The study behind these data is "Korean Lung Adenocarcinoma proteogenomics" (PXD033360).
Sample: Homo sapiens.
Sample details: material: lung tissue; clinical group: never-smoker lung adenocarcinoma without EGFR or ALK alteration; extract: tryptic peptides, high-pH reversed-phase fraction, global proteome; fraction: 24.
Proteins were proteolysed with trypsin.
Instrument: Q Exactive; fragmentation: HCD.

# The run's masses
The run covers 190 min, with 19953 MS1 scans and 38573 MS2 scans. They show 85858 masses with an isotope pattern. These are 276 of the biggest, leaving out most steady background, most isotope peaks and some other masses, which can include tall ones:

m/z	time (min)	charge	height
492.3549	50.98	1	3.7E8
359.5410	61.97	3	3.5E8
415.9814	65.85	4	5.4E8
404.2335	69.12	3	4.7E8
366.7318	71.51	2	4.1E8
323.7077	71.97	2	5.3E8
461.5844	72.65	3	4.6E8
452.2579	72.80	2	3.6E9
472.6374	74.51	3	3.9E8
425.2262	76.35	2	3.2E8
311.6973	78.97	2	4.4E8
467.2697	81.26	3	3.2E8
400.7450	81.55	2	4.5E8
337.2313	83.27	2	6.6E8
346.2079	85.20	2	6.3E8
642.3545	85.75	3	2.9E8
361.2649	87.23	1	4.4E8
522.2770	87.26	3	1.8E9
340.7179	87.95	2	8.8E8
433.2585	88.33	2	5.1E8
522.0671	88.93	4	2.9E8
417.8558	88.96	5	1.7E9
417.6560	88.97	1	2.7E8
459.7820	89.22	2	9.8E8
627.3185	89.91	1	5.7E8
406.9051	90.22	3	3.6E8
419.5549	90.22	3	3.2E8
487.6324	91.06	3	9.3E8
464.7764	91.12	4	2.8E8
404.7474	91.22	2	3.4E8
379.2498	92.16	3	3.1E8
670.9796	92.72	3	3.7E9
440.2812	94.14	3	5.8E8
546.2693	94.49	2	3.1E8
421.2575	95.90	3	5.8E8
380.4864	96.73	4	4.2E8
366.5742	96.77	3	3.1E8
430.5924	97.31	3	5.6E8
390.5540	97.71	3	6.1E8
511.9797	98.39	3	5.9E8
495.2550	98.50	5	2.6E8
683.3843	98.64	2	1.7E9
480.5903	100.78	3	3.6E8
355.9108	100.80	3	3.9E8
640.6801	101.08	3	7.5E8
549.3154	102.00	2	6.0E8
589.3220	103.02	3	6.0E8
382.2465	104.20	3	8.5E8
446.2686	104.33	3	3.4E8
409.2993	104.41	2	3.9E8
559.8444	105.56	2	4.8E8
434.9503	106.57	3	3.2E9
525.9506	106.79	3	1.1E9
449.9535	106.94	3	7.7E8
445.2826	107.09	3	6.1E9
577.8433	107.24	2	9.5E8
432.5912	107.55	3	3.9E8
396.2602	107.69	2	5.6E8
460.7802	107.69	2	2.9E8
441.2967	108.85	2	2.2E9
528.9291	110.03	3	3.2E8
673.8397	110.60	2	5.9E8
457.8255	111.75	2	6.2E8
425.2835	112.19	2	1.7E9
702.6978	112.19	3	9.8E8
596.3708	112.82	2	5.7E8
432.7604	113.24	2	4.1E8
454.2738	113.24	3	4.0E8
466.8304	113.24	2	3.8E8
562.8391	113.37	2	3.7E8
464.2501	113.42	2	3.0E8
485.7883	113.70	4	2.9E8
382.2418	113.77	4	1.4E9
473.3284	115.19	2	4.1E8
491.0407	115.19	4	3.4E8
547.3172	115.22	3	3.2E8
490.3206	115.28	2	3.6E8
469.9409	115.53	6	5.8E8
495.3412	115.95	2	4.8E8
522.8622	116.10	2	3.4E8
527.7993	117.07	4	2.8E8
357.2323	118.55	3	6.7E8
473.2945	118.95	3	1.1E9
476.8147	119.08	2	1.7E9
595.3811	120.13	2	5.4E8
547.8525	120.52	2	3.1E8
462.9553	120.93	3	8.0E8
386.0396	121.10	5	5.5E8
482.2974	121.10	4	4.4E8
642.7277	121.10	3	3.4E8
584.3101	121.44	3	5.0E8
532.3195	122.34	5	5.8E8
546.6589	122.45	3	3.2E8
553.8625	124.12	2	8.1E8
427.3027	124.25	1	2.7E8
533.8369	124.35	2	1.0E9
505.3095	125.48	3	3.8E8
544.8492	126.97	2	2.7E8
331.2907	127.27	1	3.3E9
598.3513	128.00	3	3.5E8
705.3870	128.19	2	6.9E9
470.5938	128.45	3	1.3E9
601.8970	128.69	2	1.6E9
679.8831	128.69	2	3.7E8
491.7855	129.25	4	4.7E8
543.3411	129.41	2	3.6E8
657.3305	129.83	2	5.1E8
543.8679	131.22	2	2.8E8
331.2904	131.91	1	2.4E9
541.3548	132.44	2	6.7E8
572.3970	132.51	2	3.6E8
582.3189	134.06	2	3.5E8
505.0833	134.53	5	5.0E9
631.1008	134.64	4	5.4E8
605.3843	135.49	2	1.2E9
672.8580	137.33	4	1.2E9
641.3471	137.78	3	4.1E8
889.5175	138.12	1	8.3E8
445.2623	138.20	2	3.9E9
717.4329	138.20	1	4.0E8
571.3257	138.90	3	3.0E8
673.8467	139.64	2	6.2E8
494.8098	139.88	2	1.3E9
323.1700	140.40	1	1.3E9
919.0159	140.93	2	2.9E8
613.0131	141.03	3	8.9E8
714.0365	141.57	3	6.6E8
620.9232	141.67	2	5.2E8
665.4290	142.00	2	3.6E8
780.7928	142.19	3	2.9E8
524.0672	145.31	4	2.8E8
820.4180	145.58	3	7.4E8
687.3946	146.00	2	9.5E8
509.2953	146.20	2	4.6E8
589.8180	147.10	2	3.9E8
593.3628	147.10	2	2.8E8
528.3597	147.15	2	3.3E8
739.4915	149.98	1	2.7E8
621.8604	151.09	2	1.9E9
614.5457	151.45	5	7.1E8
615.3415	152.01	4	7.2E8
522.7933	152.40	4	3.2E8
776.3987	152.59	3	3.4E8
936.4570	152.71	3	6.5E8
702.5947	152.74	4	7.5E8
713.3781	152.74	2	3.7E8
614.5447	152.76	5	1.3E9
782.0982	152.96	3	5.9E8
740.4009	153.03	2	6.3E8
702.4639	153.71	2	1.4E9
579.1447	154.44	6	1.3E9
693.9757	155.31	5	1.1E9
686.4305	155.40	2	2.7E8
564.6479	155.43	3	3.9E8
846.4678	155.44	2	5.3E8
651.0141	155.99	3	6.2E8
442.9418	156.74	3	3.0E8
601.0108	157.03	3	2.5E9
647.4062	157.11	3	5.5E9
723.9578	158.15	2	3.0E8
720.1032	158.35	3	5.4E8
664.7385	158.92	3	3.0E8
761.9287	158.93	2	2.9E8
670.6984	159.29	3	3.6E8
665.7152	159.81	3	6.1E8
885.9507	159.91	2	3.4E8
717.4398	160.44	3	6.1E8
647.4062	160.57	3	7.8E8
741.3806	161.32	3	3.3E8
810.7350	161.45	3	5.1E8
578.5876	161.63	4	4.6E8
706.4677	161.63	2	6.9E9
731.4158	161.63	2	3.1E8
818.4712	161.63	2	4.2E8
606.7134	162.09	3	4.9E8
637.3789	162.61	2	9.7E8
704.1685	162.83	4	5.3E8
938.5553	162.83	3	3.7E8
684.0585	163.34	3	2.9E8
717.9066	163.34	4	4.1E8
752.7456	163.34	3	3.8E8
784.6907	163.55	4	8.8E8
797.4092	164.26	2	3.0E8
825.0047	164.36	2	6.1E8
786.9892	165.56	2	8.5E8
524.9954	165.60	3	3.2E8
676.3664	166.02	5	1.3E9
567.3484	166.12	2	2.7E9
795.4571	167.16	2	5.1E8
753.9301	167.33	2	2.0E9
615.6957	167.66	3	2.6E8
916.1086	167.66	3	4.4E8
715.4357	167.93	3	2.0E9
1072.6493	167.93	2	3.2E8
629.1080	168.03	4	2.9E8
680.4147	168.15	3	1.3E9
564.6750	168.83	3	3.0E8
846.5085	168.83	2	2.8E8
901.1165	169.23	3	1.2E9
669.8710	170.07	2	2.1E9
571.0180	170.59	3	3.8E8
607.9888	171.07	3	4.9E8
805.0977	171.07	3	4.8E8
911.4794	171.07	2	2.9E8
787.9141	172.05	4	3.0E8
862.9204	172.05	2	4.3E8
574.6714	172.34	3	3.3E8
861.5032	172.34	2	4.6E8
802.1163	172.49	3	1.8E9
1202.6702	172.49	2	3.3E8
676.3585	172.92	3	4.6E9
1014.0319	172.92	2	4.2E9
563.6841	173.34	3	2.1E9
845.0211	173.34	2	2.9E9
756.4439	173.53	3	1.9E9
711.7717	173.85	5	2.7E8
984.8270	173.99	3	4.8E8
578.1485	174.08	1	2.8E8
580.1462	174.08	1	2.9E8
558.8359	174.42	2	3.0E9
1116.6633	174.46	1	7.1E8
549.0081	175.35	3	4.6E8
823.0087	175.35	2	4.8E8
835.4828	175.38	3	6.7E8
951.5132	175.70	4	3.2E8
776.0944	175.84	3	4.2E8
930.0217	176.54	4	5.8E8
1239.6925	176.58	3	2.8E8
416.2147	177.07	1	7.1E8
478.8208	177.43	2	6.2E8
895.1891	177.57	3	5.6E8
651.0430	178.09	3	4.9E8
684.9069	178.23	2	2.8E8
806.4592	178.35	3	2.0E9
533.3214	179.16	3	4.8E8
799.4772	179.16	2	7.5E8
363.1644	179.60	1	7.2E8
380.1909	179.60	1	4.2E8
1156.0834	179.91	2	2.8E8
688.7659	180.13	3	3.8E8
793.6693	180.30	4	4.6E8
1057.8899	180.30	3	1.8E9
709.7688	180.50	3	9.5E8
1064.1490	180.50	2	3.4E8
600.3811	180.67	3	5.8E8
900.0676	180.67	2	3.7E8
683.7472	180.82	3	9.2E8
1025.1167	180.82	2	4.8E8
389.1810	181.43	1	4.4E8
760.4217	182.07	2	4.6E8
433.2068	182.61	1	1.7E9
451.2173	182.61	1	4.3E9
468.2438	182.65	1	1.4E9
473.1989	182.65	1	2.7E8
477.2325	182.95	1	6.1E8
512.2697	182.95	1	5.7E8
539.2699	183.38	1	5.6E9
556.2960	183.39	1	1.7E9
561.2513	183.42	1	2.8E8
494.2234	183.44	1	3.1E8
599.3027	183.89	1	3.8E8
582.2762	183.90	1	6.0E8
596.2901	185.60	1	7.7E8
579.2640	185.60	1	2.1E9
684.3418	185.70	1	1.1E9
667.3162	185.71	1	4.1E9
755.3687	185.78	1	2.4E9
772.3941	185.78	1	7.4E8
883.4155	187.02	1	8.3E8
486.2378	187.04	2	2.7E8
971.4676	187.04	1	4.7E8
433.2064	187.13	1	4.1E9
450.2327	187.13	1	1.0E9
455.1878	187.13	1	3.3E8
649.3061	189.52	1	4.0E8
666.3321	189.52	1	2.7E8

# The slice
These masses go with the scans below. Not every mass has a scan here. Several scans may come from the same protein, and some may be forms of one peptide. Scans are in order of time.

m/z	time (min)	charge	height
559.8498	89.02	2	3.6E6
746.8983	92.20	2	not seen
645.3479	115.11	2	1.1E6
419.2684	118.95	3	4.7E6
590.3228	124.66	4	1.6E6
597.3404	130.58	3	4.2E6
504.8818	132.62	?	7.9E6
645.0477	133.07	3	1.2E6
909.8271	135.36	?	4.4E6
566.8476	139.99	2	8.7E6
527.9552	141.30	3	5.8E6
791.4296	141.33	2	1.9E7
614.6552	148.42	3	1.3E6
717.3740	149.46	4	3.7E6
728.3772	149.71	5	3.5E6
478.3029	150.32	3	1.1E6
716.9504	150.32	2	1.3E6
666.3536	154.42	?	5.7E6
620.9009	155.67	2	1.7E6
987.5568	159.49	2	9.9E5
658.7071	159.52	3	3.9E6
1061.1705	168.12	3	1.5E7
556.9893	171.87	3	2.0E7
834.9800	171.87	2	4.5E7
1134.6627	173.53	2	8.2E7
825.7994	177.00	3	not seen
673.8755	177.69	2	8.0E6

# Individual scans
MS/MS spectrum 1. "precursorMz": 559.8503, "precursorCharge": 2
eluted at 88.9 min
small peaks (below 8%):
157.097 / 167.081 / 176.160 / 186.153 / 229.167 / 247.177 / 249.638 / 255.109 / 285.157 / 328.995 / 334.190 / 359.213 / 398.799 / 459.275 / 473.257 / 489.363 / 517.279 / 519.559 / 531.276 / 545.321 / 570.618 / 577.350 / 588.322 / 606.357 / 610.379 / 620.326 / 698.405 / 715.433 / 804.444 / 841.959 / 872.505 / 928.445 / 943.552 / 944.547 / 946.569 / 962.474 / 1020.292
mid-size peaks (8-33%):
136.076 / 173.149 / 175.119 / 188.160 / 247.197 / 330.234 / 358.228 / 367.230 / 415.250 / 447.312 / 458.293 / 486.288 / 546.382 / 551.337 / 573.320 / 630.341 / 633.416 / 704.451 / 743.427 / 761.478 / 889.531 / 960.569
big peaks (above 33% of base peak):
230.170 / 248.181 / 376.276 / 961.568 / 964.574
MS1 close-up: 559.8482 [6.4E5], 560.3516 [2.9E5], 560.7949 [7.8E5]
Proposed peptide: (tmt)-QGASGIK(tmt) - secure
Peak annotations: whole tag = 230.170, a1 = 330.234, b1 = 358.228, y1 = 376.276, b2 = 415.250, a3 = 458.293, b3 = 486.288, y2 = 489.363, y3 = 546.382, parent-NH3^2 = 551.337, b4 = 573.320, b5 = 630.341, y4 = 633.416, y5 = 704.451, a6 = 715.433, b6 = 743.427, y6 = 761.478

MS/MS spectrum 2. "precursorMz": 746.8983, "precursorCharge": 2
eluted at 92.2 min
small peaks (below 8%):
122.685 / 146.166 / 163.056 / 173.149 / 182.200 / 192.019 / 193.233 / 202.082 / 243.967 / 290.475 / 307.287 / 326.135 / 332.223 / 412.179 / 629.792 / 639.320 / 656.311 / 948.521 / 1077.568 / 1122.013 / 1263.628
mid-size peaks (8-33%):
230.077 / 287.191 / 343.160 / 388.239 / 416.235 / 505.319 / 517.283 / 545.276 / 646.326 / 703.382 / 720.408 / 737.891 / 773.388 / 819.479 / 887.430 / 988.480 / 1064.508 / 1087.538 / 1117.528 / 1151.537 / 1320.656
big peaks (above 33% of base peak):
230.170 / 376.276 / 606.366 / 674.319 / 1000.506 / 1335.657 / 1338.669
Proposed peptide: (tmt)-GEEEVNTEK(tmt) - secure
Peak annotations: whole tag = 230.170, b1 = 287.191, EVN internal = 343.160, y1 = 376.276, a2 = 388.239, b2 = 416.235, y2 = 505.319, a3 = 517.283, b3 = 545.276, y3 = 606.366, a4 = 646.326, b4-H2O = 656.311, b4 = 674.319, y4-NH3 = 703.382, y4 = 720.408, parent-H2O^2 = 737.891, b5 = 773.388, y5 = 819.479, b6 = 887.430, y6 = 948.521, b7 = 988.480, y7 = 1077.568, b8 = 1117.528

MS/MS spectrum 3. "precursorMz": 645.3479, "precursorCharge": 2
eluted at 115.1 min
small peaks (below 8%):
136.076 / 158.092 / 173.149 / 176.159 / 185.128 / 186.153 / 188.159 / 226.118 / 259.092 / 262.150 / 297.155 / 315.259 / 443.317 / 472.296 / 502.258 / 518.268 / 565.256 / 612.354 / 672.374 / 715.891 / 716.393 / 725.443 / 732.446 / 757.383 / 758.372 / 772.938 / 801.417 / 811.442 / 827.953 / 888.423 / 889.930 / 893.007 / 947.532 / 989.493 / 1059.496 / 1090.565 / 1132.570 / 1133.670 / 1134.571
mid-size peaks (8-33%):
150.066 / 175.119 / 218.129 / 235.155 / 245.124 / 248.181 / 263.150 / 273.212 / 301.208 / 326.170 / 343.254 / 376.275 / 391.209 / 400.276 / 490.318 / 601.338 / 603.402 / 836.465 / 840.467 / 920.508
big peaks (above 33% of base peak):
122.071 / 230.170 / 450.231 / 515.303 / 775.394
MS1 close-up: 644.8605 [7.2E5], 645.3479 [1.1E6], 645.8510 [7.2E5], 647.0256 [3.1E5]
Proposed peptide: (tmt)-AVDPLDSTSR - secure
Peak annotations: y1-NH3 = 158.092, y1 = 175.119, whole tag = 230.170, y2-NH3 = 245.124, y2 = 262.150, a1 = 273.212, b1 = 301.208, DPL internal = 326.170, b2 = 400.276, y4 = 450.231, b3 = 515.303, y5 = 565.256, b4 = 612.354, b5 = 725.443, y7-H2O = 757.383, y7-NH3 = 758.372, y7 = 775.394, b6 = 840.467, y9 = 989.493

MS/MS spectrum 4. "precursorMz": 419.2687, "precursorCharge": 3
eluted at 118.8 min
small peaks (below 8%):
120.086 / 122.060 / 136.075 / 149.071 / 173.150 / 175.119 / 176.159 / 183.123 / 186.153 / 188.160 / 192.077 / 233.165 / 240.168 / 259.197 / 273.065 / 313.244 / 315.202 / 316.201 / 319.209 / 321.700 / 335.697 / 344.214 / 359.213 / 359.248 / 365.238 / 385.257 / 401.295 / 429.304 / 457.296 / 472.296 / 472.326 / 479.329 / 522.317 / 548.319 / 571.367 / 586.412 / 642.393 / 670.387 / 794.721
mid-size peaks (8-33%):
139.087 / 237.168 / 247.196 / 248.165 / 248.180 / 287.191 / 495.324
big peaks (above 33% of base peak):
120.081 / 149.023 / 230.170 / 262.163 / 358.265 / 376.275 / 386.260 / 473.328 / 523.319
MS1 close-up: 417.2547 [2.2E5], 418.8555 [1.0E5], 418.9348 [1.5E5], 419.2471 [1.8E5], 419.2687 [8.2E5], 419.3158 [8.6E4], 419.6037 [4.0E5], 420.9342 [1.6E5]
Proposed peptide: (tmt)-GVHFLPK(tmt) - secure
Peak annotations: immonium F = 120.081, whole tag = 230.170, y2^2 = 237.168, a1 = 259.197, b3^2 = 262.163, b1 = 287.191, b4^2 = 335.697, a2 = 358.265, y1-NH3 = 359.248, y1 = 376.275, b2 = 386.260, y2 = 473.328, a3 = 495.324, b3 = 523.319, y3 = 586.412, a4 = 642.393, b4 = 670.387

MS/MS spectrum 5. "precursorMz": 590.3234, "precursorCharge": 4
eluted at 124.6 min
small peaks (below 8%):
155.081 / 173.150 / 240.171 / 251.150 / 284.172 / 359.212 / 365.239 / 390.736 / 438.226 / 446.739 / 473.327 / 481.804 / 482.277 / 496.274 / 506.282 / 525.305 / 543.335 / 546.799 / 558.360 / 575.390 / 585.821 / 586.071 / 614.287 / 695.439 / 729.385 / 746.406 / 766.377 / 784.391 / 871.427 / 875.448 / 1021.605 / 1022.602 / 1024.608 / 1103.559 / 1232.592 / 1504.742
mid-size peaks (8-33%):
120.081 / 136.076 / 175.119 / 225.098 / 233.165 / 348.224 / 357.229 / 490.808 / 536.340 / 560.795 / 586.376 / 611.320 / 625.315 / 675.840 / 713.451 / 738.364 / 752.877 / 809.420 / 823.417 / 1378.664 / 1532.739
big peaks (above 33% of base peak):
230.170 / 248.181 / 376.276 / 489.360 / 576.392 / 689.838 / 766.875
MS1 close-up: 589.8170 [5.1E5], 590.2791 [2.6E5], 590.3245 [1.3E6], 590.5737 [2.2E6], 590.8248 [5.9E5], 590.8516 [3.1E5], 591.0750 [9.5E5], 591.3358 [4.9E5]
Proposed peptide: (tmt)-EFTREVEEEPGIHSLK(tmt) - secure
Peak annotations: immonium F = 120.081, PG internal = 155.081, HS internal = 225.098, whole tag = 230.170, IH internal = 251.150, y4-H2O^2 = 348.224, y4^2 = 357.229, b1 = 359.212, y1 = 376.276, b5-NH3^2 = 438.226, b5^2 = 446.739, y7-H2O^2 = 481.804, y2 = 489.360, y7^2 = 490.808, b6^2 = 496.274, b2 = 506.282, b7^2 = 560.795, y3 = 576.392, parent-H2O^4 = 585.821, parent-NH3^4 = 586.071, b8^2 = 625.315, b9^2 = 689.838, y4-H2O = 695.439, y4 = 713.451, b10^2 = 738.364, b4-NH3 = 746.406, b11^2 = 766.875, b12^2 = 823.417, b5-NH3 = 875.448, b7-NH3 = 1103.559, b8-NH3 = 1232.592, b9 = 1378.664, a11 = 1504.742, b11 = 1532.739

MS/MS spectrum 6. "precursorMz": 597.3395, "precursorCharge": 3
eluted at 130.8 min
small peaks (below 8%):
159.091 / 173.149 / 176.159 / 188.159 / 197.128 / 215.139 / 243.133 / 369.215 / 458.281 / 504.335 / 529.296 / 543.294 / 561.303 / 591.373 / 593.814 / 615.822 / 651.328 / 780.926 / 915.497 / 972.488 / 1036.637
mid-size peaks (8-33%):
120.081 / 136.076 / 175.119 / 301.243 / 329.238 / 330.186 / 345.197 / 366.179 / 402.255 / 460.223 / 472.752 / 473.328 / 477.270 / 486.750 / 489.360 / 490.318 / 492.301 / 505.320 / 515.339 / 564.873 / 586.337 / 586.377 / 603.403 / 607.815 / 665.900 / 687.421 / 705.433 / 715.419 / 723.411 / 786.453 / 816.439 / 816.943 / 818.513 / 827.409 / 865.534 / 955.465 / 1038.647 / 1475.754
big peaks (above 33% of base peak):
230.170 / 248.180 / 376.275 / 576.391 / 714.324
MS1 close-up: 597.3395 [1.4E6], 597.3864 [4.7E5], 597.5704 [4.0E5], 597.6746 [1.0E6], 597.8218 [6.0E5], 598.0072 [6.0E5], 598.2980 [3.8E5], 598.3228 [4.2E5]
Proposed peptide: (tmt)-DDRDLQIESLK(tmt) - secure
Peak annotations: whole tag = 230.170, b1 = 345.197, b4^2 = 366.179, y1 = 376.275, b2 = 460.223, b6^2 = 486.750, y2 = 489.360, b7^2 = 543.294, y3 = 576.391, b8^2 = 607.815, b9^2 = 651.328, y9^2 = 665.900, y4-H2O = 687.421, y4 = 705.433, b4-NH3 = 714.324, y10^2 = 723.411, y5 = 818.513, b5-NH3 = 827.409, b6-NH3 = 955.465, b6 = 972.488

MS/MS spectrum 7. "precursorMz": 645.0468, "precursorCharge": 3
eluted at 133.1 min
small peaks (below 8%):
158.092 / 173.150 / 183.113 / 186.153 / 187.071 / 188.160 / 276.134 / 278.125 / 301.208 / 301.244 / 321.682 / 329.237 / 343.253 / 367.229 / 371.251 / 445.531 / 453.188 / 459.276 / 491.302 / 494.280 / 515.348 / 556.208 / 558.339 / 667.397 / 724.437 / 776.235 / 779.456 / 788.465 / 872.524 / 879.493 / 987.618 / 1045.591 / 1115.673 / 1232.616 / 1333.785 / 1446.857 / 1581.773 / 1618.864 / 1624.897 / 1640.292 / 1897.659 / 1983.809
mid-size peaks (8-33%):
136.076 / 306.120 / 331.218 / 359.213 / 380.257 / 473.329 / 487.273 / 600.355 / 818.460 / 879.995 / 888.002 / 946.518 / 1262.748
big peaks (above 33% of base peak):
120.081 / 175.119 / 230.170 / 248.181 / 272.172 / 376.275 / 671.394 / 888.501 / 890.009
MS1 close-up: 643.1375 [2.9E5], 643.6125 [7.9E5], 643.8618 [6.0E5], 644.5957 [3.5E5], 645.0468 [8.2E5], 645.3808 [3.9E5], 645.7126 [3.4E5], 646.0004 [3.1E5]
Proposed peptide: (tmt)-EQLAFQVEQVK(tmt)R - secure
Peak annotations: immonium F = 120.081, y1-NH3 = 158.092, y1 = 175.119, whole tag = 230.170, a1 = 331.218, b1 = 359.213, y4^2 = 380.257, a2 = 459.276, b2 = 487.273, y2-NH3 = 515.348, y7^2 = 558.339, b3 = 600.355, y9^2 = 667.397, b4 = 671.394, y11-NH3^2 = 779.456, b5 = 818.460, b6 = 946.518, y6 = 987.618, b7 = 1045.591, y7 = 1115.673, y8 = 1262.748, y9 = 1333.785, y10 = 1446.857

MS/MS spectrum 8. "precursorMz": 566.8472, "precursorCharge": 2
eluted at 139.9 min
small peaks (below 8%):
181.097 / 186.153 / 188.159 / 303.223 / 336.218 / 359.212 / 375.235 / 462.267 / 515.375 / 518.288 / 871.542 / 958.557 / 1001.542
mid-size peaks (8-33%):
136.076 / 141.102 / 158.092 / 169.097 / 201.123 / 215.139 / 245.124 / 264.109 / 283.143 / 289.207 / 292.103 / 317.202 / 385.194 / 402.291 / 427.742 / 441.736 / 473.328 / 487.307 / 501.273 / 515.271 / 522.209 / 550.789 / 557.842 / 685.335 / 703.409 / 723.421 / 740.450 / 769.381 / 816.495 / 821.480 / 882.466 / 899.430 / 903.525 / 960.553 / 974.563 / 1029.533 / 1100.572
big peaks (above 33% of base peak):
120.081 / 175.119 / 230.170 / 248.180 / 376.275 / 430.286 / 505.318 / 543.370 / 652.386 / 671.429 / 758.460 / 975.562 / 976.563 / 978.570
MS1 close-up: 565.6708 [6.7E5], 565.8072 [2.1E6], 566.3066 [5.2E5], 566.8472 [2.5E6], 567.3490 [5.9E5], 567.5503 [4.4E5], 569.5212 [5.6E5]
Proposed peptide: (tmt)-SLLQSLSR - secure
Peak annotations: y1-NH3 = 158.092, y1 = 175.119, whole tag = 230.170, y2-NH3 = 245.124, a1 = 289.207, b1 = 317.202, y3 = 375.235, a2 = 402.291, b2 = 430.286, y4 = 462.267, a3 = 515.375, b3 = 543.370, parent-H2O^2 = 557.842, b4 = 671.429, y6 = 703.409, b5-H2O = 740.450, b5 = 758.460, y7 = 816.495, b6 = 871.542

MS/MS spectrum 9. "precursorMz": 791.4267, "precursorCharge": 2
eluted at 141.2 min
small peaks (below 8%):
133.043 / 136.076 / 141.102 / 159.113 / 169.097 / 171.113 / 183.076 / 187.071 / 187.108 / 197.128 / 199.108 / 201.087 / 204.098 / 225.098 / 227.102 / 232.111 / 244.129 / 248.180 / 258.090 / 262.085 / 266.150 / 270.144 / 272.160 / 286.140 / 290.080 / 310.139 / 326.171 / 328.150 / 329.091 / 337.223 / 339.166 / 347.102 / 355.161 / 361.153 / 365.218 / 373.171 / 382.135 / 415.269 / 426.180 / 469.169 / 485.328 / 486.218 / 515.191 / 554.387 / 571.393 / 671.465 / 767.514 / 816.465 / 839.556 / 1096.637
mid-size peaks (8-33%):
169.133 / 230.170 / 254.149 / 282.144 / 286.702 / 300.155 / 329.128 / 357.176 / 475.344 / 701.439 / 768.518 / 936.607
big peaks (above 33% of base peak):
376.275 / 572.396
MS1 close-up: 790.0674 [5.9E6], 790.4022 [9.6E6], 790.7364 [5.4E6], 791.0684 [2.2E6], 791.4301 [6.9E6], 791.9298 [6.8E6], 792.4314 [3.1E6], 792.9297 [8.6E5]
Proposed peptide: (ac)-ASVGEC(cam)PAPVPVK(tmt) - secure
Peak annotations: immonium C(cam) = 133.043, PA-CO internal = 141.102, SV-CO internal = 159.113, PA internal = 169.097, PV-CO internal = 169.133, b2-H2O = 183.076, GE internal = 187.071, SV internal = 187.108, PV internal = 197.128, b2 = 201.087, whole tag = 230.170, SVG internal = 244.129, C(cam)P internal = 258.090, EC(cam)-CO internal = 262.085, PAP internal = 266.150, a3 = 272.160, b3-H2O = 282.144, VGE internal = 286.140, EC(cam) internal = 290.080, b3 = 300.155, GEC(cam)-H2O internal = 329.091, C(cam)PA internal = 329.128, b4-H2O = 339.166, GEC(cam) internal = 347.102, b4 = 357.176, PAPV internal = 365.218, SVGE internal = 373.171, y1 = 376.275, C(cam)PAP internal = 426.180, y2 = 475.344, b5 = 486.218, y3-H2O = 554.387, y3 = 572.396, y4 = 671.465, y5 = 768.518, y6 = 839.556, y7 = 936.607, y8 = 1096.637

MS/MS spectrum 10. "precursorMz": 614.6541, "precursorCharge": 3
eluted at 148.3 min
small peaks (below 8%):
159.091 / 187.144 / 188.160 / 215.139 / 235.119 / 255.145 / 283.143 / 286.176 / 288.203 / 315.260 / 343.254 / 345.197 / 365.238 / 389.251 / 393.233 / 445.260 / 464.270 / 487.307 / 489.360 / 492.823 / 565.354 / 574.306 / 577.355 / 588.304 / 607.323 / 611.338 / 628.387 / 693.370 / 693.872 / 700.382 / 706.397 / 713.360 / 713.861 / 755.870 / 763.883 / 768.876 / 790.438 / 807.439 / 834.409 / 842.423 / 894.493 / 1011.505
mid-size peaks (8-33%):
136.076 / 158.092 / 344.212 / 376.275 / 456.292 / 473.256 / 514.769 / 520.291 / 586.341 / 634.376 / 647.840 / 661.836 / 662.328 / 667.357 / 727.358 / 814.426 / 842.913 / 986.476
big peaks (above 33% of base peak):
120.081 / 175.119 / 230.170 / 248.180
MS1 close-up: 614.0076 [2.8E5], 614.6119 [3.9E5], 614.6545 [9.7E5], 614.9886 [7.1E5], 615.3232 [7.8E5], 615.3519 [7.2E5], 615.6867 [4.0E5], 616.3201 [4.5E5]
Proposed peptide: (tmt)-NELNRGDFFMTLR - secure
Peak annotations: immonium F = 120.081, y1-NH3 = 158.092, y1 = 175.119, whole tag = 230.170, y2 = 288.203, b1 = 344.212, y3 = 389.251, a2 = 445.260, b2 = 473.256, b7^2 = 514.769, y4 = 520.291, b3 = 586.341, b8^2 = 588.304, b9^2 = 661.836, y5 = 667.357, b4 = 700.382, b10^2 = 727.358, b11-H2O^2 = 768.876, y6 = 814.426, y8 = 986.476, b7-NH3 = 1011.505

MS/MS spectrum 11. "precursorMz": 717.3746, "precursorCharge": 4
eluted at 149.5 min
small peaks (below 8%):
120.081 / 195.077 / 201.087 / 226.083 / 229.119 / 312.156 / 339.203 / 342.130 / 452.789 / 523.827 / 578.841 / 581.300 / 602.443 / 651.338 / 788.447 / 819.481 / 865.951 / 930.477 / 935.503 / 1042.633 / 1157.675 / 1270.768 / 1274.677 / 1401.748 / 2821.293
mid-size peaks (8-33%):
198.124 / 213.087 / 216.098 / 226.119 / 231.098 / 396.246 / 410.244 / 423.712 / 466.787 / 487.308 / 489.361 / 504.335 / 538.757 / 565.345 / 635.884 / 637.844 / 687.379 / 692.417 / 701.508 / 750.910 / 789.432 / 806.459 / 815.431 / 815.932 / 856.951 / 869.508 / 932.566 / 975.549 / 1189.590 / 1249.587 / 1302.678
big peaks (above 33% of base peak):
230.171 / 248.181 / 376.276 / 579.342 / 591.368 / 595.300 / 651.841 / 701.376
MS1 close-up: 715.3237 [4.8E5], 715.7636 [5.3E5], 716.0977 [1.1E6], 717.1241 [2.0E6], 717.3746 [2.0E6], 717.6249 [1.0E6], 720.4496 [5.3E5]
Proposed peptide: (tmt)-ESREDETLLVVETEAENTSQK(tmt) at M+1 - secure
Peak annotations: EA internal = 201.087, ET-H2O internal = 213.087, NT internal = 216.098, VE internal = 229.119, whole tag = 230.171, ET internal = 231.098, y1 = 376.276, b5^2 = 423.712, y2-NH3 = 487.308, y2 = 504.335, b7^2 = 538.757, y3 = 591.368, b8^2 = 595.300, b9^2 = 651.841, y4 = 692.417, b10^2 = 701.376, b11^2 = 750.910, y5-H2O = 788.447, y5-NH3 = 789.432, y5 = 806.459, b12^2 = 815.431, b12^2 M+1 = 815.932, b13-H2O^2 = 856.951, b13^2 = 865.951, b14^2 = 930.477, y6 = 935.503, b8 = 1189.590, a9 = 1274.677, b9 = 1302.678, b10 = 1401.748

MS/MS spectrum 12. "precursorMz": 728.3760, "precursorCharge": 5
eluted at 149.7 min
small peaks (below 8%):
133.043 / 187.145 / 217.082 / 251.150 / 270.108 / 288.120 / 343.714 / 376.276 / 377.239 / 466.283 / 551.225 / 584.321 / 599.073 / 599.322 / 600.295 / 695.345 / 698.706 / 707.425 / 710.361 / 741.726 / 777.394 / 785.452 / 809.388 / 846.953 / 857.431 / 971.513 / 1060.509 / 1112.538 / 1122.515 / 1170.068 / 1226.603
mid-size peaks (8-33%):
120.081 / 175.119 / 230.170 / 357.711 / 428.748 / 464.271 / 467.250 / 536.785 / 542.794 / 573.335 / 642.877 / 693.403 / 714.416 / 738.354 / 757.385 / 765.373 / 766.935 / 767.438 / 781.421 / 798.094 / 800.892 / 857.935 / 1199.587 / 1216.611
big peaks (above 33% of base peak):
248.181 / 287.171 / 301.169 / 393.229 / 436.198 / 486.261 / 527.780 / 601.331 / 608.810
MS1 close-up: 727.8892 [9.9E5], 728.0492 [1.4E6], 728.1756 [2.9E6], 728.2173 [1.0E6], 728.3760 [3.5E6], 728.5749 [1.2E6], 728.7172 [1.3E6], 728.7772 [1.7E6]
Proposed peptide: (tmt)-FSHLAADTIINGGATSHLAPTDPADRLIDTC(cam)R at M+2 - favoured / (tmt)-FSHLAADTIIN(deam)GGATSHLAPTDPADRLIDTC(cam)R at M+1 - outside chance
Either deamidation, or the instrument picked a heavier isotope.
Peak annotations, taking the likeliest candidate: immonium F = 120.081, immonium C(cam) = 133.043, y1 = 175.119, DT internal = 217.082, whole tag = 230.170, HL internal = 251.150, ADT-H2O internal = 270.108, ADT internal = 288.120, b3^2 = 301.169, b4^2 = 357.711, b1 = 377.239, b5^2 = 393.229, b6^2 = 428.748, y3 = 436.198, b2 = 464.271, y7^2 = 467.250, b7^2 = 486.261, b8-H2O^2 = 527.780, b8^2 = 536.785, y4 = 551.225, a3 = 573.335, b9-H2O^2 = 584.321, y10-NH3^2 = 600.295, b3 = 601.331, y10^2 = 608.810, b4 = 714.416, y13^2 = 765.373, b5-H2O = 767.438, y6 = 777.394, b5 = 785.452, y14^2 = 800.892, y15^2 = 857.431, y15^2 M+1 = 857.935, b7 = 971.513, y21^2 = 1112.538, y10-NH3 = 1199.587, y10 = 1216.611

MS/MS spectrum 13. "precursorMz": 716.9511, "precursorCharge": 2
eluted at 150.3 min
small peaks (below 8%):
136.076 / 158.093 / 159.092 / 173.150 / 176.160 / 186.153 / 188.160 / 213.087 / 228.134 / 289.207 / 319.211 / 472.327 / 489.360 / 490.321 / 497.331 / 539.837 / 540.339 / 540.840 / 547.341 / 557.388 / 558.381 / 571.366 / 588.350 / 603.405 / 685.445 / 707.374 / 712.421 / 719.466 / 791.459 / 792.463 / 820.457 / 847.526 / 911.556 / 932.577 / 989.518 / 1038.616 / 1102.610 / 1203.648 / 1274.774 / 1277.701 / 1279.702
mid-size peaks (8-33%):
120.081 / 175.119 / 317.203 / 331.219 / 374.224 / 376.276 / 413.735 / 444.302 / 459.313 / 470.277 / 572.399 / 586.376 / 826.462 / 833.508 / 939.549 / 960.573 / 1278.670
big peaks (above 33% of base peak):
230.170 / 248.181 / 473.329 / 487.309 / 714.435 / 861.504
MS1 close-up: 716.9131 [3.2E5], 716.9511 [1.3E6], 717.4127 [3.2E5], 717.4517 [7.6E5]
Proposed peptide: (tmt)-SGLVQFVPK(tmt) - secure
Peak annotations: immonium F = 120.081, VQ internal = 228.134, whole tag = 230.170, a1 = 289.207, b1 = 317.203, b2 = 374.224, y1 = 376.276, a3 = 459.313, y2 = 473.329, b3 = 487.309, a4 = 558.381, y3 = 572.399, b4 = 586.376, b5 = 714.435, y4 = 719.466, a6 = 833.508, y5 = 847.526, b6 = 861.504, a7 = 932.577, b7 = 960.573

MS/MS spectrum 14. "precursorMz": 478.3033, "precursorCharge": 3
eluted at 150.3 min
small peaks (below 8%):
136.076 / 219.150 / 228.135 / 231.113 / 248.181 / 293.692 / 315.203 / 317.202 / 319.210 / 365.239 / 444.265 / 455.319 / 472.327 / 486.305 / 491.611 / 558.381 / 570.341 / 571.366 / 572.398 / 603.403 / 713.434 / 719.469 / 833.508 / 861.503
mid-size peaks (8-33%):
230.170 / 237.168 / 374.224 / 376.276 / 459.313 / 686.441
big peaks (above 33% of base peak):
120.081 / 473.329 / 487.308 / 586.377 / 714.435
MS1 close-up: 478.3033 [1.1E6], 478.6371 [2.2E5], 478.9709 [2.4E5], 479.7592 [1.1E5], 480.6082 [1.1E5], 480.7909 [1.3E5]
The same neutral mass as scan 13, in a different charge state and at about the same time. Shared peaks include scan 13's b3, b4, b5, b6, y1, y2, y3 and y4.
Proposed peptide: (tmt)-SGLVQFVPK(tmt) - secure
Peak annotations: immonium F = 120.081, VQ internal = 228.135, whole tag = 230.170, y2^2 = 237.168, b1 = 317.202, b2 = 374.224, y1 = 376.276, y2-H2O = 455.319, a3 = 459.313, y2 = 473.329, b3 = 487.308, a4 = 558.381, y3 = 572.398, b4 = 586.377, a5 = 686.441, b5 = 714.435, y4 = 719.469, a6 = 833.508, b6 = 861.503

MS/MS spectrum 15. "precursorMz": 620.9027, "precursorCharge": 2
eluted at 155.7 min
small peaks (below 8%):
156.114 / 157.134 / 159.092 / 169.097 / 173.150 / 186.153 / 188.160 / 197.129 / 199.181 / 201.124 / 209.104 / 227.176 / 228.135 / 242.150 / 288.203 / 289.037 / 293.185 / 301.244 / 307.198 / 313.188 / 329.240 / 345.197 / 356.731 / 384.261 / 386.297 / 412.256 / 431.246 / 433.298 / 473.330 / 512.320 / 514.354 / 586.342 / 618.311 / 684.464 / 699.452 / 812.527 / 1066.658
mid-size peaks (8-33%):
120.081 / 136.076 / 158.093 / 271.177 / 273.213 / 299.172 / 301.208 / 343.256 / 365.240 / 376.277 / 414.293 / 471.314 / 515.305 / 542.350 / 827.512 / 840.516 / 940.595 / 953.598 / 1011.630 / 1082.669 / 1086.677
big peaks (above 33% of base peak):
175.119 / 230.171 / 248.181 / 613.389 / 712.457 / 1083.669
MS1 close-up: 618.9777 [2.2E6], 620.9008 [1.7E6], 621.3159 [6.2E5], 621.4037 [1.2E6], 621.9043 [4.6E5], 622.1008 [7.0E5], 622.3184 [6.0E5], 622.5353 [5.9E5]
Proposed peptide: (tmt)-ALGAAVQLLR - secure
Peak annotations: y1-NH3 = 158.093, y1 = 175.119, LL-CO internal = 199.181, LL internal = 227.176, VQ internal = 228.135, whole tag = 230.171, QL internal = 242.150, y2-NH3 = 271.177, a1 = 273.213, y2 = 288.203, AVQ internal = 299.172, b1 = 301.208, LGAA internal = 313.188, y3-NH3 = 384.261, a2 = 386.297, AVQL internal = 412.256, b2 = 414.293, b3 = 471.314, y4-NH3 = 512.320, a4 = 514.354, b4 = 542.350, b5 = 613.389, a6 = 684.464, y6 = 699.452, b6 = 712.457, a7 = 812.527, y8 = 827.512, b7 = 840.516, y9 = 940.595, b8 = 953.598

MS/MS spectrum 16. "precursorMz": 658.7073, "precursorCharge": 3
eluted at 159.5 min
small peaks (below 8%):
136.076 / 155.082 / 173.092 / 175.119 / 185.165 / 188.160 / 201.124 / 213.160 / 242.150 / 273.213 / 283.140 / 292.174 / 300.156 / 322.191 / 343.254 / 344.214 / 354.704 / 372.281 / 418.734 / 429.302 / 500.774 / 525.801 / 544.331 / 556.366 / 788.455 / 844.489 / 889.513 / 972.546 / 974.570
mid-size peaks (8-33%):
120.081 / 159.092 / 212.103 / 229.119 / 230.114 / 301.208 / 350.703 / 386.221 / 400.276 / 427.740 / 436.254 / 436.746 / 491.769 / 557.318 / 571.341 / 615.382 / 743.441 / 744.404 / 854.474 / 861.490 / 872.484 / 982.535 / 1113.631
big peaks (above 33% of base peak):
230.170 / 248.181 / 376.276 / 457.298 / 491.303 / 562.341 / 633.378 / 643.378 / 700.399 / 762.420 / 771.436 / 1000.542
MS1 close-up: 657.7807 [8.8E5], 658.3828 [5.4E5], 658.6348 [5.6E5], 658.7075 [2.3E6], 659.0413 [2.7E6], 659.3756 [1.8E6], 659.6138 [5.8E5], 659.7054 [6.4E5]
Proposed peptide: (tmt)-AVGWGATQLVEAADK(tmt) - secure
Peak annotations: AT-H2O internal = 155.082, immonium W = 159.092, AT internal = 173.092, LV-CO internal = 185.165, VE-CO internal = 201.124, TQ-H2O internal = 212.103, LV internal = 213.160, VE internal = 229.119, TQ internal = 230.114, whole tag = 230.170, QL internal = 242.150, a1 = 273.213, VEA internal = 300.156, b1 = 301.208, a2 = 372.281, y1 = 376.276, b2 = 400.276, a3 = 429.302, b3 = 457.298, y2 = 491.303, y3-H2O = 544.331, y3 = 562.341, a4 = 615.382, y4 = 633.378, b4 = 643.378, b5 = 700.399, a6 = 743.441, y5-H2O = 744.404, y5 = 762.420, b6 = 771.436, a7 = 844.489, b7-H2O = 854.474, y6 = 861.490, b7 = 872.484, a8 = 972.546, y7 = 974.570, b8-H2O = 982.535, b8 = 1000.542, b9 = 1113.631

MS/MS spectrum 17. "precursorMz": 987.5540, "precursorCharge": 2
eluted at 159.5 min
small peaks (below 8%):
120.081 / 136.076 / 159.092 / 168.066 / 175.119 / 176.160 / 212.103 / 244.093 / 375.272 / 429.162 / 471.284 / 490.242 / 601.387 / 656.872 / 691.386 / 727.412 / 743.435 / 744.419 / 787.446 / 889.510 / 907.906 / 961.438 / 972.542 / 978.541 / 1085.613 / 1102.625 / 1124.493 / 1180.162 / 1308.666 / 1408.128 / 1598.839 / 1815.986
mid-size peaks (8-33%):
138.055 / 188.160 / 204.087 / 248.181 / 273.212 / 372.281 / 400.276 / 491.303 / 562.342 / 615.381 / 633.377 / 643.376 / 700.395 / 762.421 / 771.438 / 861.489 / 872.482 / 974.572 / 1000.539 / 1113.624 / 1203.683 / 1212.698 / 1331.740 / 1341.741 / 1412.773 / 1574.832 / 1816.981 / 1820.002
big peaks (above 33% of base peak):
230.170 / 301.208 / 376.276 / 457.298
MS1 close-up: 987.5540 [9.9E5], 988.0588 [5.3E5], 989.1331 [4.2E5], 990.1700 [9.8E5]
Same neutral mass as scan 16, in a different charge state and at about the same time. Recurring here: scan 16's b9, y1, y2, y3, y4, y5, y6 and y7.
Proposed peptide: (tmt)-AVGWGATQLVEAADK(tmt) - secure
Peak annotations: immonium W = 159.092, whole tag = 230.170, a1 = 273.212, b1 = 301.208, a2 = 372.281, y1 = 376.276, b2 = 400.276, b3 = 457.298, y2 = 491.303, y3 = 562.342, a4 = 615.381, y4 = 633.377, b4 = 643.376, b5 = 700.395, y5 = 762.421, b6 = 771.438, y6 = 861.489, b7 = 872.482, a8 = 972.542, y7 = 974.572, parent-H2O^2 = 978.541, b8 = 1000.539, y8-NH3 = 1085.613, y8 = 1102.625, b9 = 1113.624, y9 = 1203.683, b10 = 1212.698, y11 = 1331.740, b11 = 1341.741, b12 = 1412.773, y13 = 1574.832, b14 = 1598.839

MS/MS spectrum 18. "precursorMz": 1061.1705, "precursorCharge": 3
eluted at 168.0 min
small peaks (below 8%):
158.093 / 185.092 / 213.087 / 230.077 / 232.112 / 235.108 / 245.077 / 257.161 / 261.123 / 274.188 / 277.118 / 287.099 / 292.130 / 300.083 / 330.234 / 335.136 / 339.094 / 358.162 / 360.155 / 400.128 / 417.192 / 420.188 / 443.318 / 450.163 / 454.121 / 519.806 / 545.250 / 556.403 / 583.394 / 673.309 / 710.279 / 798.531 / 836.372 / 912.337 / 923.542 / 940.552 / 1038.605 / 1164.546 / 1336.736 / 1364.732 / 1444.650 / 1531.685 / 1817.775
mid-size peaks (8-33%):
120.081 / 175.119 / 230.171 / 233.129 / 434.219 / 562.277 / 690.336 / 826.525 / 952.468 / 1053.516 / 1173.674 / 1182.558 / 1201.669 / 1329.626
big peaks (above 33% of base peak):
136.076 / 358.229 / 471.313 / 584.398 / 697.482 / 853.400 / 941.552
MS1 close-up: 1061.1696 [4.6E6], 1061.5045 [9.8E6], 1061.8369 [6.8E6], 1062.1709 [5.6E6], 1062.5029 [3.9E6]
Proposed peptide: (tmt)-QLIIEDPYYGNDSDFETVYQQC(cam)VR - secure
Peak annotations: immonium F = 120.081, immonium Y = 136.076, y1-NH3 = 158.093, y1 = 175.119, DP-CO internal = 185.092, DP internal = 213.087, ND internal = 230.077, whole tag = 230.171, PY-CO internal = 233.129, ED internal = 245.077, y2-NH3 = 257.161, PY internal = 261.123, y2 = 274.188, FE internal = 277.118, GND internal = 287.099, YQ internal = 292.130, a1 = 330.234, YGN internal = 335.136, IED internal = 358.162, b1 = 358.229, y3-NH3 = 417.192, YQQ internal = 420.188, y3 = 434.219, a2 = 443.318, YGND internal = 450.163, b2 = 471.313, y4-NH3 = 545.250, a3 = 556.403, y4 = 562.277, b3 = 584.398, y5-NH3 = 673.309, y5 = 690.336, b4 = 697.482, PYYGND internal = 710.279, a5 = 798.531, b5 = 826.525, y6-NH3 = 836.372, y6 = 853.400, b6-H2O = 923.542, b6 = 941.552, y7 = 952.468, b7 = 1038.605, y8 = 1053.516, y9-H2O = 1164.546, a8 = 1173.674, y9 = 1182.558, b8 = 1201.669, y10 = 1329.626, a9 = 1336.736, b9 = 1364.732, y11 = 1444.650, y12 = 1531.685, y15 = 1817.775

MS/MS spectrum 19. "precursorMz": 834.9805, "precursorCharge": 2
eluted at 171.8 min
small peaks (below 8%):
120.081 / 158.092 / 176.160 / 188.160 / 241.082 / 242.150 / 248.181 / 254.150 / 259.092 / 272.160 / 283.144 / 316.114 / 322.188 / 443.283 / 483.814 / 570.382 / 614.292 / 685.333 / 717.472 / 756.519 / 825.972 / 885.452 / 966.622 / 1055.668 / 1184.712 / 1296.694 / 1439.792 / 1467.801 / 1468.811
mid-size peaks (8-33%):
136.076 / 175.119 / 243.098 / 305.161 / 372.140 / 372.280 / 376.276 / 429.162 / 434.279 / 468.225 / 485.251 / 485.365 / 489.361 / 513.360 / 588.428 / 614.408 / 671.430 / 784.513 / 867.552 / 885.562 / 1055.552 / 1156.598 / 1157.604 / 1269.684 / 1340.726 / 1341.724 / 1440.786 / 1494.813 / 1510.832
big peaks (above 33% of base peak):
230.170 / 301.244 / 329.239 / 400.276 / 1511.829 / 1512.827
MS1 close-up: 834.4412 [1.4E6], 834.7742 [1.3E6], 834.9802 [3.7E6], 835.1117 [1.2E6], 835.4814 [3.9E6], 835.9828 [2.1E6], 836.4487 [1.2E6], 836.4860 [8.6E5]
Proposed peptide: (tmt)-VALTGLTVAEYFR - secure
Peak annotations: immonium F = 120.081, immonium Y = 136.076, y1-NH3 = 158.092, y1 = 175.119, whole tag = 230.170, LTG-H2O internal = 254.150, LTG internal = 272.160, a1 = 301.244, y2-NH3 = 305.161, y2 = 322.188, b1 = 329.239, a2 = 372.280, b2 = 400.276, y3-NH3 = 468.225, y3 = 485.251, a3 = 485.365, b3 = 513.360, y4 = 614.292, b4 = 614.408, b5 = 671.430, y5 = 685.333, a6 = 756.519, b6 = 784.513, parent-H2O^2 = 825.972, b7-H2O = 867.552, y7 = 885.452, b7 = 885.562, b8-H2O = 966.622, y9 = 1055.552, b9 = 1055.668, y10 = 1156.598, y10 M+1 = 1157.604, b10 = 1184.712, y11 = 1269.684, y12 = 1340.726, y12 M+1 = 1341.724

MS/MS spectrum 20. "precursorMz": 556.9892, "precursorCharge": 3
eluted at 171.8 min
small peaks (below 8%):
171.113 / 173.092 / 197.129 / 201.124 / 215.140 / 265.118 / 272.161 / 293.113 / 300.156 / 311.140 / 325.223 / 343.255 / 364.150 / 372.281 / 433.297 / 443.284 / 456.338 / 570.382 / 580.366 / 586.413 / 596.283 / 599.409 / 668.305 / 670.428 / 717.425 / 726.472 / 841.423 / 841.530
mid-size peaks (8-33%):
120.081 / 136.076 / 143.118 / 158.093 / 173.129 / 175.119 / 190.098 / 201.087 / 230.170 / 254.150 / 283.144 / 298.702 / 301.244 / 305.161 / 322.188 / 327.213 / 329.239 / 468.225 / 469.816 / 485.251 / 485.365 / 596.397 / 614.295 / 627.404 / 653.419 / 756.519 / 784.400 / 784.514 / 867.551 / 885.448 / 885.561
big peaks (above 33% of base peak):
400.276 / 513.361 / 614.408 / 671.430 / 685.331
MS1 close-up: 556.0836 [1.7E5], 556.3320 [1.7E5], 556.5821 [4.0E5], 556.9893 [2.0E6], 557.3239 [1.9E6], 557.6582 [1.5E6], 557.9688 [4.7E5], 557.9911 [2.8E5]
The same neutral mass as scan 19, in a different charge state and at about the same time. The peaks in common include scan 19's b6, b7, y1, y2, y3, y4, y5 and y7.
Proposed peptide: (tmt)-VALTGLTVAEYFR - secure
Peak annotations: immonium F = 120.081, immonium Y = 136.076, GL-CO internal = 143.118, y1-NH3 = 158.093, GL internal = 171.113, AE-CO internal = 173.092, TV-CO internal = 173.129, y1 = 175.119, LT-H2O internal = 197.129, AE internal = 201.087, TV internal = 201.124, LT internal = 215.140, whole tag = 230.170, LTG-H2O internal = 254.150, EY-CO internal = 265.118, LTG internal = 272.161, YF-CO internal = 283.144, EY internal = 293.113, VAE internal = 300.156, a1 = 301.244, y2-NH3 = 305.161, YF internal = 311.140, y2 = 322.188, b1 = 329.239, AEY internal = 364.150, a2 = 372.281, b2 = 400.276, y3-NH3 = 468.225, y3 = 485.251, a3 = 485.365, b3 = 513.361, a4 = 586.413, y4-H2O = 596.283, b4-H2O = 596.397, y4 = 614.295, b4 = 614.408, b5-H2O = 653.419, y5-NH3 = 668.305, b5 = 671.430, y5 = 685.331, a6 = 756.519, y6 = 784.400, b6 = 784.514, b7-H2O = 867.551, y7 = 885.448, b7 = 885.561

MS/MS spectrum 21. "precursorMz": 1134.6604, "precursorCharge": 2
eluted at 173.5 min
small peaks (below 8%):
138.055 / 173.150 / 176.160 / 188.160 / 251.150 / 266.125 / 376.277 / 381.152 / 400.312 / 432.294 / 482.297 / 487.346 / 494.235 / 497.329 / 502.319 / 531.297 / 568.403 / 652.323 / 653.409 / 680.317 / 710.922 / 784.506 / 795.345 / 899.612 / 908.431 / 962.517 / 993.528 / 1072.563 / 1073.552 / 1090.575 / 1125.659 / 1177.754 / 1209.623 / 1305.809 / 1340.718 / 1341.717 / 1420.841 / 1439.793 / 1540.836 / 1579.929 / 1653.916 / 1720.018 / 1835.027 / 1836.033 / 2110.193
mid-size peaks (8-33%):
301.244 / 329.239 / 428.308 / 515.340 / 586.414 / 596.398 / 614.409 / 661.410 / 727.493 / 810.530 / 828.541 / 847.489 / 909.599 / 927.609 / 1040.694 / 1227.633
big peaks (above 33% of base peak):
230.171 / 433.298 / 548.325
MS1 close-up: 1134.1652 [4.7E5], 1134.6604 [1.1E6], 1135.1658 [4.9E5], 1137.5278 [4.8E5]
Proposed peptide: (tmt)-VVSVLTVVH(ox)QDWLNGK(tmt) - uncertain / (tmt)-VVSVLTVVHQDW(ox)LNGK(tmt) - outside chance
Positional isomers that this scan does not fully resolve.
Peak annotations, taking the likeliest candidate: whole tag = 230.171, a1 = 301.244, b1 = 329.239, y1 = 376.277, a2 = 400.312, b2 = 428.308, y2 = 433.298, a3 = 487.346, b3-H2O = 497.329, b3 = 515.340, a4 = 586.414, b4-H2O = 596.398, b4 = 614.409, b5 = 727.493, b6-H2O = 810.530, b6 = 828.541, a7 = 899.612, b7-H2O = 909.599, b7 = 927.609, y7-NH3 = 1072.563, parent-H2O^2 = 1125.659, y9 = 1341.717, b14 = 1836.033

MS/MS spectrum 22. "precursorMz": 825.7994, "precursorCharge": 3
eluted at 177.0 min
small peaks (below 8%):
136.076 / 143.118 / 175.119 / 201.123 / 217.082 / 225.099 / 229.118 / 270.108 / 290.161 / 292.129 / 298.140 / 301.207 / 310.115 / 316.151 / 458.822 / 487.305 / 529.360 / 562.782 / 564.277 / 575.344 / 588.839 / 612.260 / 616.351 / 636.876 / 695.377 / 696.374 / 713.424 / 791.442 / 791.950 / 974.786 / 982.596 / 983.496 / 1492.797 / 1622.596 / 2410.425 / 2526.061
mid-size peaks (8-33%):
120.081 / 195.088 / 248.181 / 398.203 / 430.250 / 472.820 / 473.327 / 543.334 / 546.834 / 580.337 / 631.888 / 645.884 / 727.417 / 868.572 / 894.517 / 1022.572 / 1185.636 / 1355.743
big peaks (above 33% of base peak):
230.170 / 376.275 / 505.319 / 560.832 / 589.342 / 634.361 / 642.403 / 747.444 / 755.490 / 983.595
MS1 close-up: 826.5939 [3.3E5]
Proposed peptide: (tmt)-AELVLLDHGLYQFLEEK(tmt) - secure
Peak annotations: immonium F = 120.081, immonium Y = 136.076, HG internal = 195.088, LD-CO internal = 201.123, LD internal = 229.118, whole tag = 230.170, YQ internal = 292.129, b1 = 301.207, DHG internal = 310.115, y1 = 376.275, b2 = 430.250, y2-H2O = 487.305, y2 = 505.319, b3 = 543.334, b8^2 = 560.832, b9-H2O^2 = 580.337, b9^2 = 589.342, y3-H2O = 616.351, y3 = 634.361, b10-H2O^2 = 636.876, b4 = 642.403, b10^2 = 645.884, b11^2 = 727.417, y4 = 747.444, b5 = 755.490, b12^2 = 791.442, b12^2 M+1 = 791.950, b6 = 868.572, y5 = 894.517, b7 = 983.595, y6 = 1022.572, y7 = 1185.636, y9 = 1355.743, y10 = 1492.797

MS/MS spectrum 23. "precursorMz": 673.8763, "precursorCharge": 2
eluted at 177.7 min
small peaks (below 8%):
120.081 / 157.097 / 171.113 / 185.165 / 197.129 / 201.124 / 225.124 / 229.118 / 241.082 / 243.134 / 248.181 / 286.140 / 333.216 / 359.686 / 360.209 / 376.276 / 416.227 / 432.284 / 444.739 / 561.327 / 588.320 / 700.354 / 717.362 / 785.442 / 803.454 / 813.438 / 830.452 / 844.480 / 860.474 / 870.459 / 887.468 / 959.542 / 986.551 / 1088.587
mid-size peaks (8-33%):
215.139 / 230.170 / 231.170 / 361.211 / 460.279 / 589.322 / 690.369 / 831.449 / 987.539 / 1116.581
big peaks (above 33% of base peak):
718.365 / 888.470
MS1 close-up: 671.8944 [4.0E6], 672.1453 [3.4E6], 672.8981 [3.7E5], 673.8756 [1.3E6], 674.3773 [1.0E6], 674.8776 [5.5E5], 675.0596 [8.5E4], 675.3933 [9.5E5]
Proposed peptide: (tmt)-MVEEIGVELV - secure
Peak annotations: GV internal = 157.097, IG internal = 171.113, VE-CO internal = 201.124, EI-CO internal = 215.139, EI-H2O internal = 225.124, VE internal = 229.118, whole tag = 230.170, y2 = 231.170, EI internal = 243.134, GVE internal = 286.140, a1 = 333.216, y3 = 360.209, b1 = 361.211, a2 = 432.284, b2 = 460.279, a3 = 561.327, b3 = 589.322, a4 = 690.369, b4-H2O = 700.354, b4 = 718.365, a5 = 803.454, b5-H2O = 813.438, b5 = 831.449, a6 = 860.474, b6-H2O = 870.459, y8 = 887.468, b6 = 888.470, a7 = 959.542, b7 = 987.539, a8 = 1088.587, b8 = 1116.581

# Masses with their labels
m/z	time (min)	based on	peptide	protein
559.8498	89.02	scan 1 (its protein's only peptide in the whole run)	(tmt)-QGASGIK(tmt)	PROS1 (rests on one peptide)
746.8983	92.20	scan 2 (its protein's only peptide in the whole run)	(tmt)-GEEEVNTEK(tmt)	PSMD4 (or a close relative) (rests on one peptide)
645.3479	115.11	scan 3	(tmt)-AVDPLDSTSR	ATP5F1B
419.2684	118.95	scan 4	(tmt)-GVHFLPK(tmt)	AHCY
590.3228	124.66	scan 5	(tmt)-EFTREVEEEPGIHSLK(tmt)	HYOU1
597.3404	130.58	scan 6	(tmt)-DDRDLQIESLK(tmt)	HIP1R
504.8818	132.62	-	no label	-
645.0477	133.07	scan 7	(tmt)-EQLAFQVEQVK(tmt)R	HIP1R
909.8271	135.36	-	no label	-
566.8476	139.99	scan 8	(tmt)-SLLQSLSR	MYO9B
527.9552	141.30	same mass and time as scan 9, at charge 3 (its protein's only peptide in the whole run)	(ac)-ASVGEC(cam)PAPVPVK(tmt)	ATP5MF (rests on one peptide)
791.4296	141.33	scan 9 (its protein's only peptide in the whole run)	(ac)-ASVGEC(cam)PAPVPVK(tmt)	ATP5MF (rests on one peptide)
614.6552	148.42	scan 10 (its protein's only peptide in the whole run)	(tmt)-NELNRGDFFMTLR	VPS16 (rests on one peptide)
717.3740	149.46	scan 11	(tmt)-ESREDETLLVVETEAENTSQK(tmt) at M+1	MYO9B
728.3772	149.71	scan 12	(tmt)-FSHLAADTIINGGATSHLAPTDPADRLIDTC(cam)R at M+2 (uncertain)	HIP1R
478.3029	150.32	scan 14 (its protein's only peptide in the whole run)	(tmt)-SGLVQFVPK(tmt)	YARS1 (rests on one peptide)
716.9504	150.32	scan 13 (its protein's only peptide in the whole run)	(tmt)-SGLVQFVPK(tmt)	YARS1 (rests on one peptide)
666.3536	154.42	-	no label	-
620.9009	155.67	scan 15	(tmt)-ALGAAVQLLR	ARHGEF40
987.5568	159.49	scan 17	(tmt)-AVGWGATQLVEAADK(tmt)	HIP1R
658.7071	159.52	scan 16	(tmt)-AVGWGATQLVEAADK(tmt)	HIP1R
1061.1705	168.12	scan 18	(tmt)-QLIIEDPYYGNDSDFETVYQQC(cam)VR	ACP1
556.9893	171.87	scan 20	(tmt)-VALTGLTVAEYFR	ATP5F1B
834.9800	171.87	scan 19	(tmt)-VALTGLTVAEYFR	ATP5F1B
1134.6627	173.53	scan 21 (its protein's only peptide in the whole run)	(tmt)-VVSVLTVVH(ox)QDWLNGK(tmt) (uncertain)	IGHG2, if the peptide is right (rests on one peptide)
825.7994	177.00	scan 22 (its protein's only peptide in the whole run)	(tmt)-AELVLLDHGLYQFLEEK(tmt)	ADCK5 (rests on one peptide)
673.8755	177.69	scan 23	(tmt)-MVEEIGVELV	HYOU1

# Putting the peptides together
- Scans 3, 19 and 20: 2 peptides of ATP synthase F(1) complex subunit beta, mitochondrial (ATP5F1B, P06576). These scans cover residues 282-294 and 397-406 of its 529 residues.
- Scans 5 and 23: 2 peptides of Hypoxia up-regulated protein 1 (HYOU1, Q9Y4L1). These scans cover residues 448-463 and 695-704 of its 999 residues.
- Scans 6, 7, 12, 16 and 17: 4 peptides of Huntingtin-interacting protein 1-related protein (HIP1R, O75146). These scans cover residues 350-360, 490-501, 695-726 and 878-892 of its 1068 residues.
- Scans 8 and 11: 2 peptides of Unconventional myosin-IXb (MYO9B, Q13459). These scans cover residues 762-769 and 1196-1216 of its 2157 residues.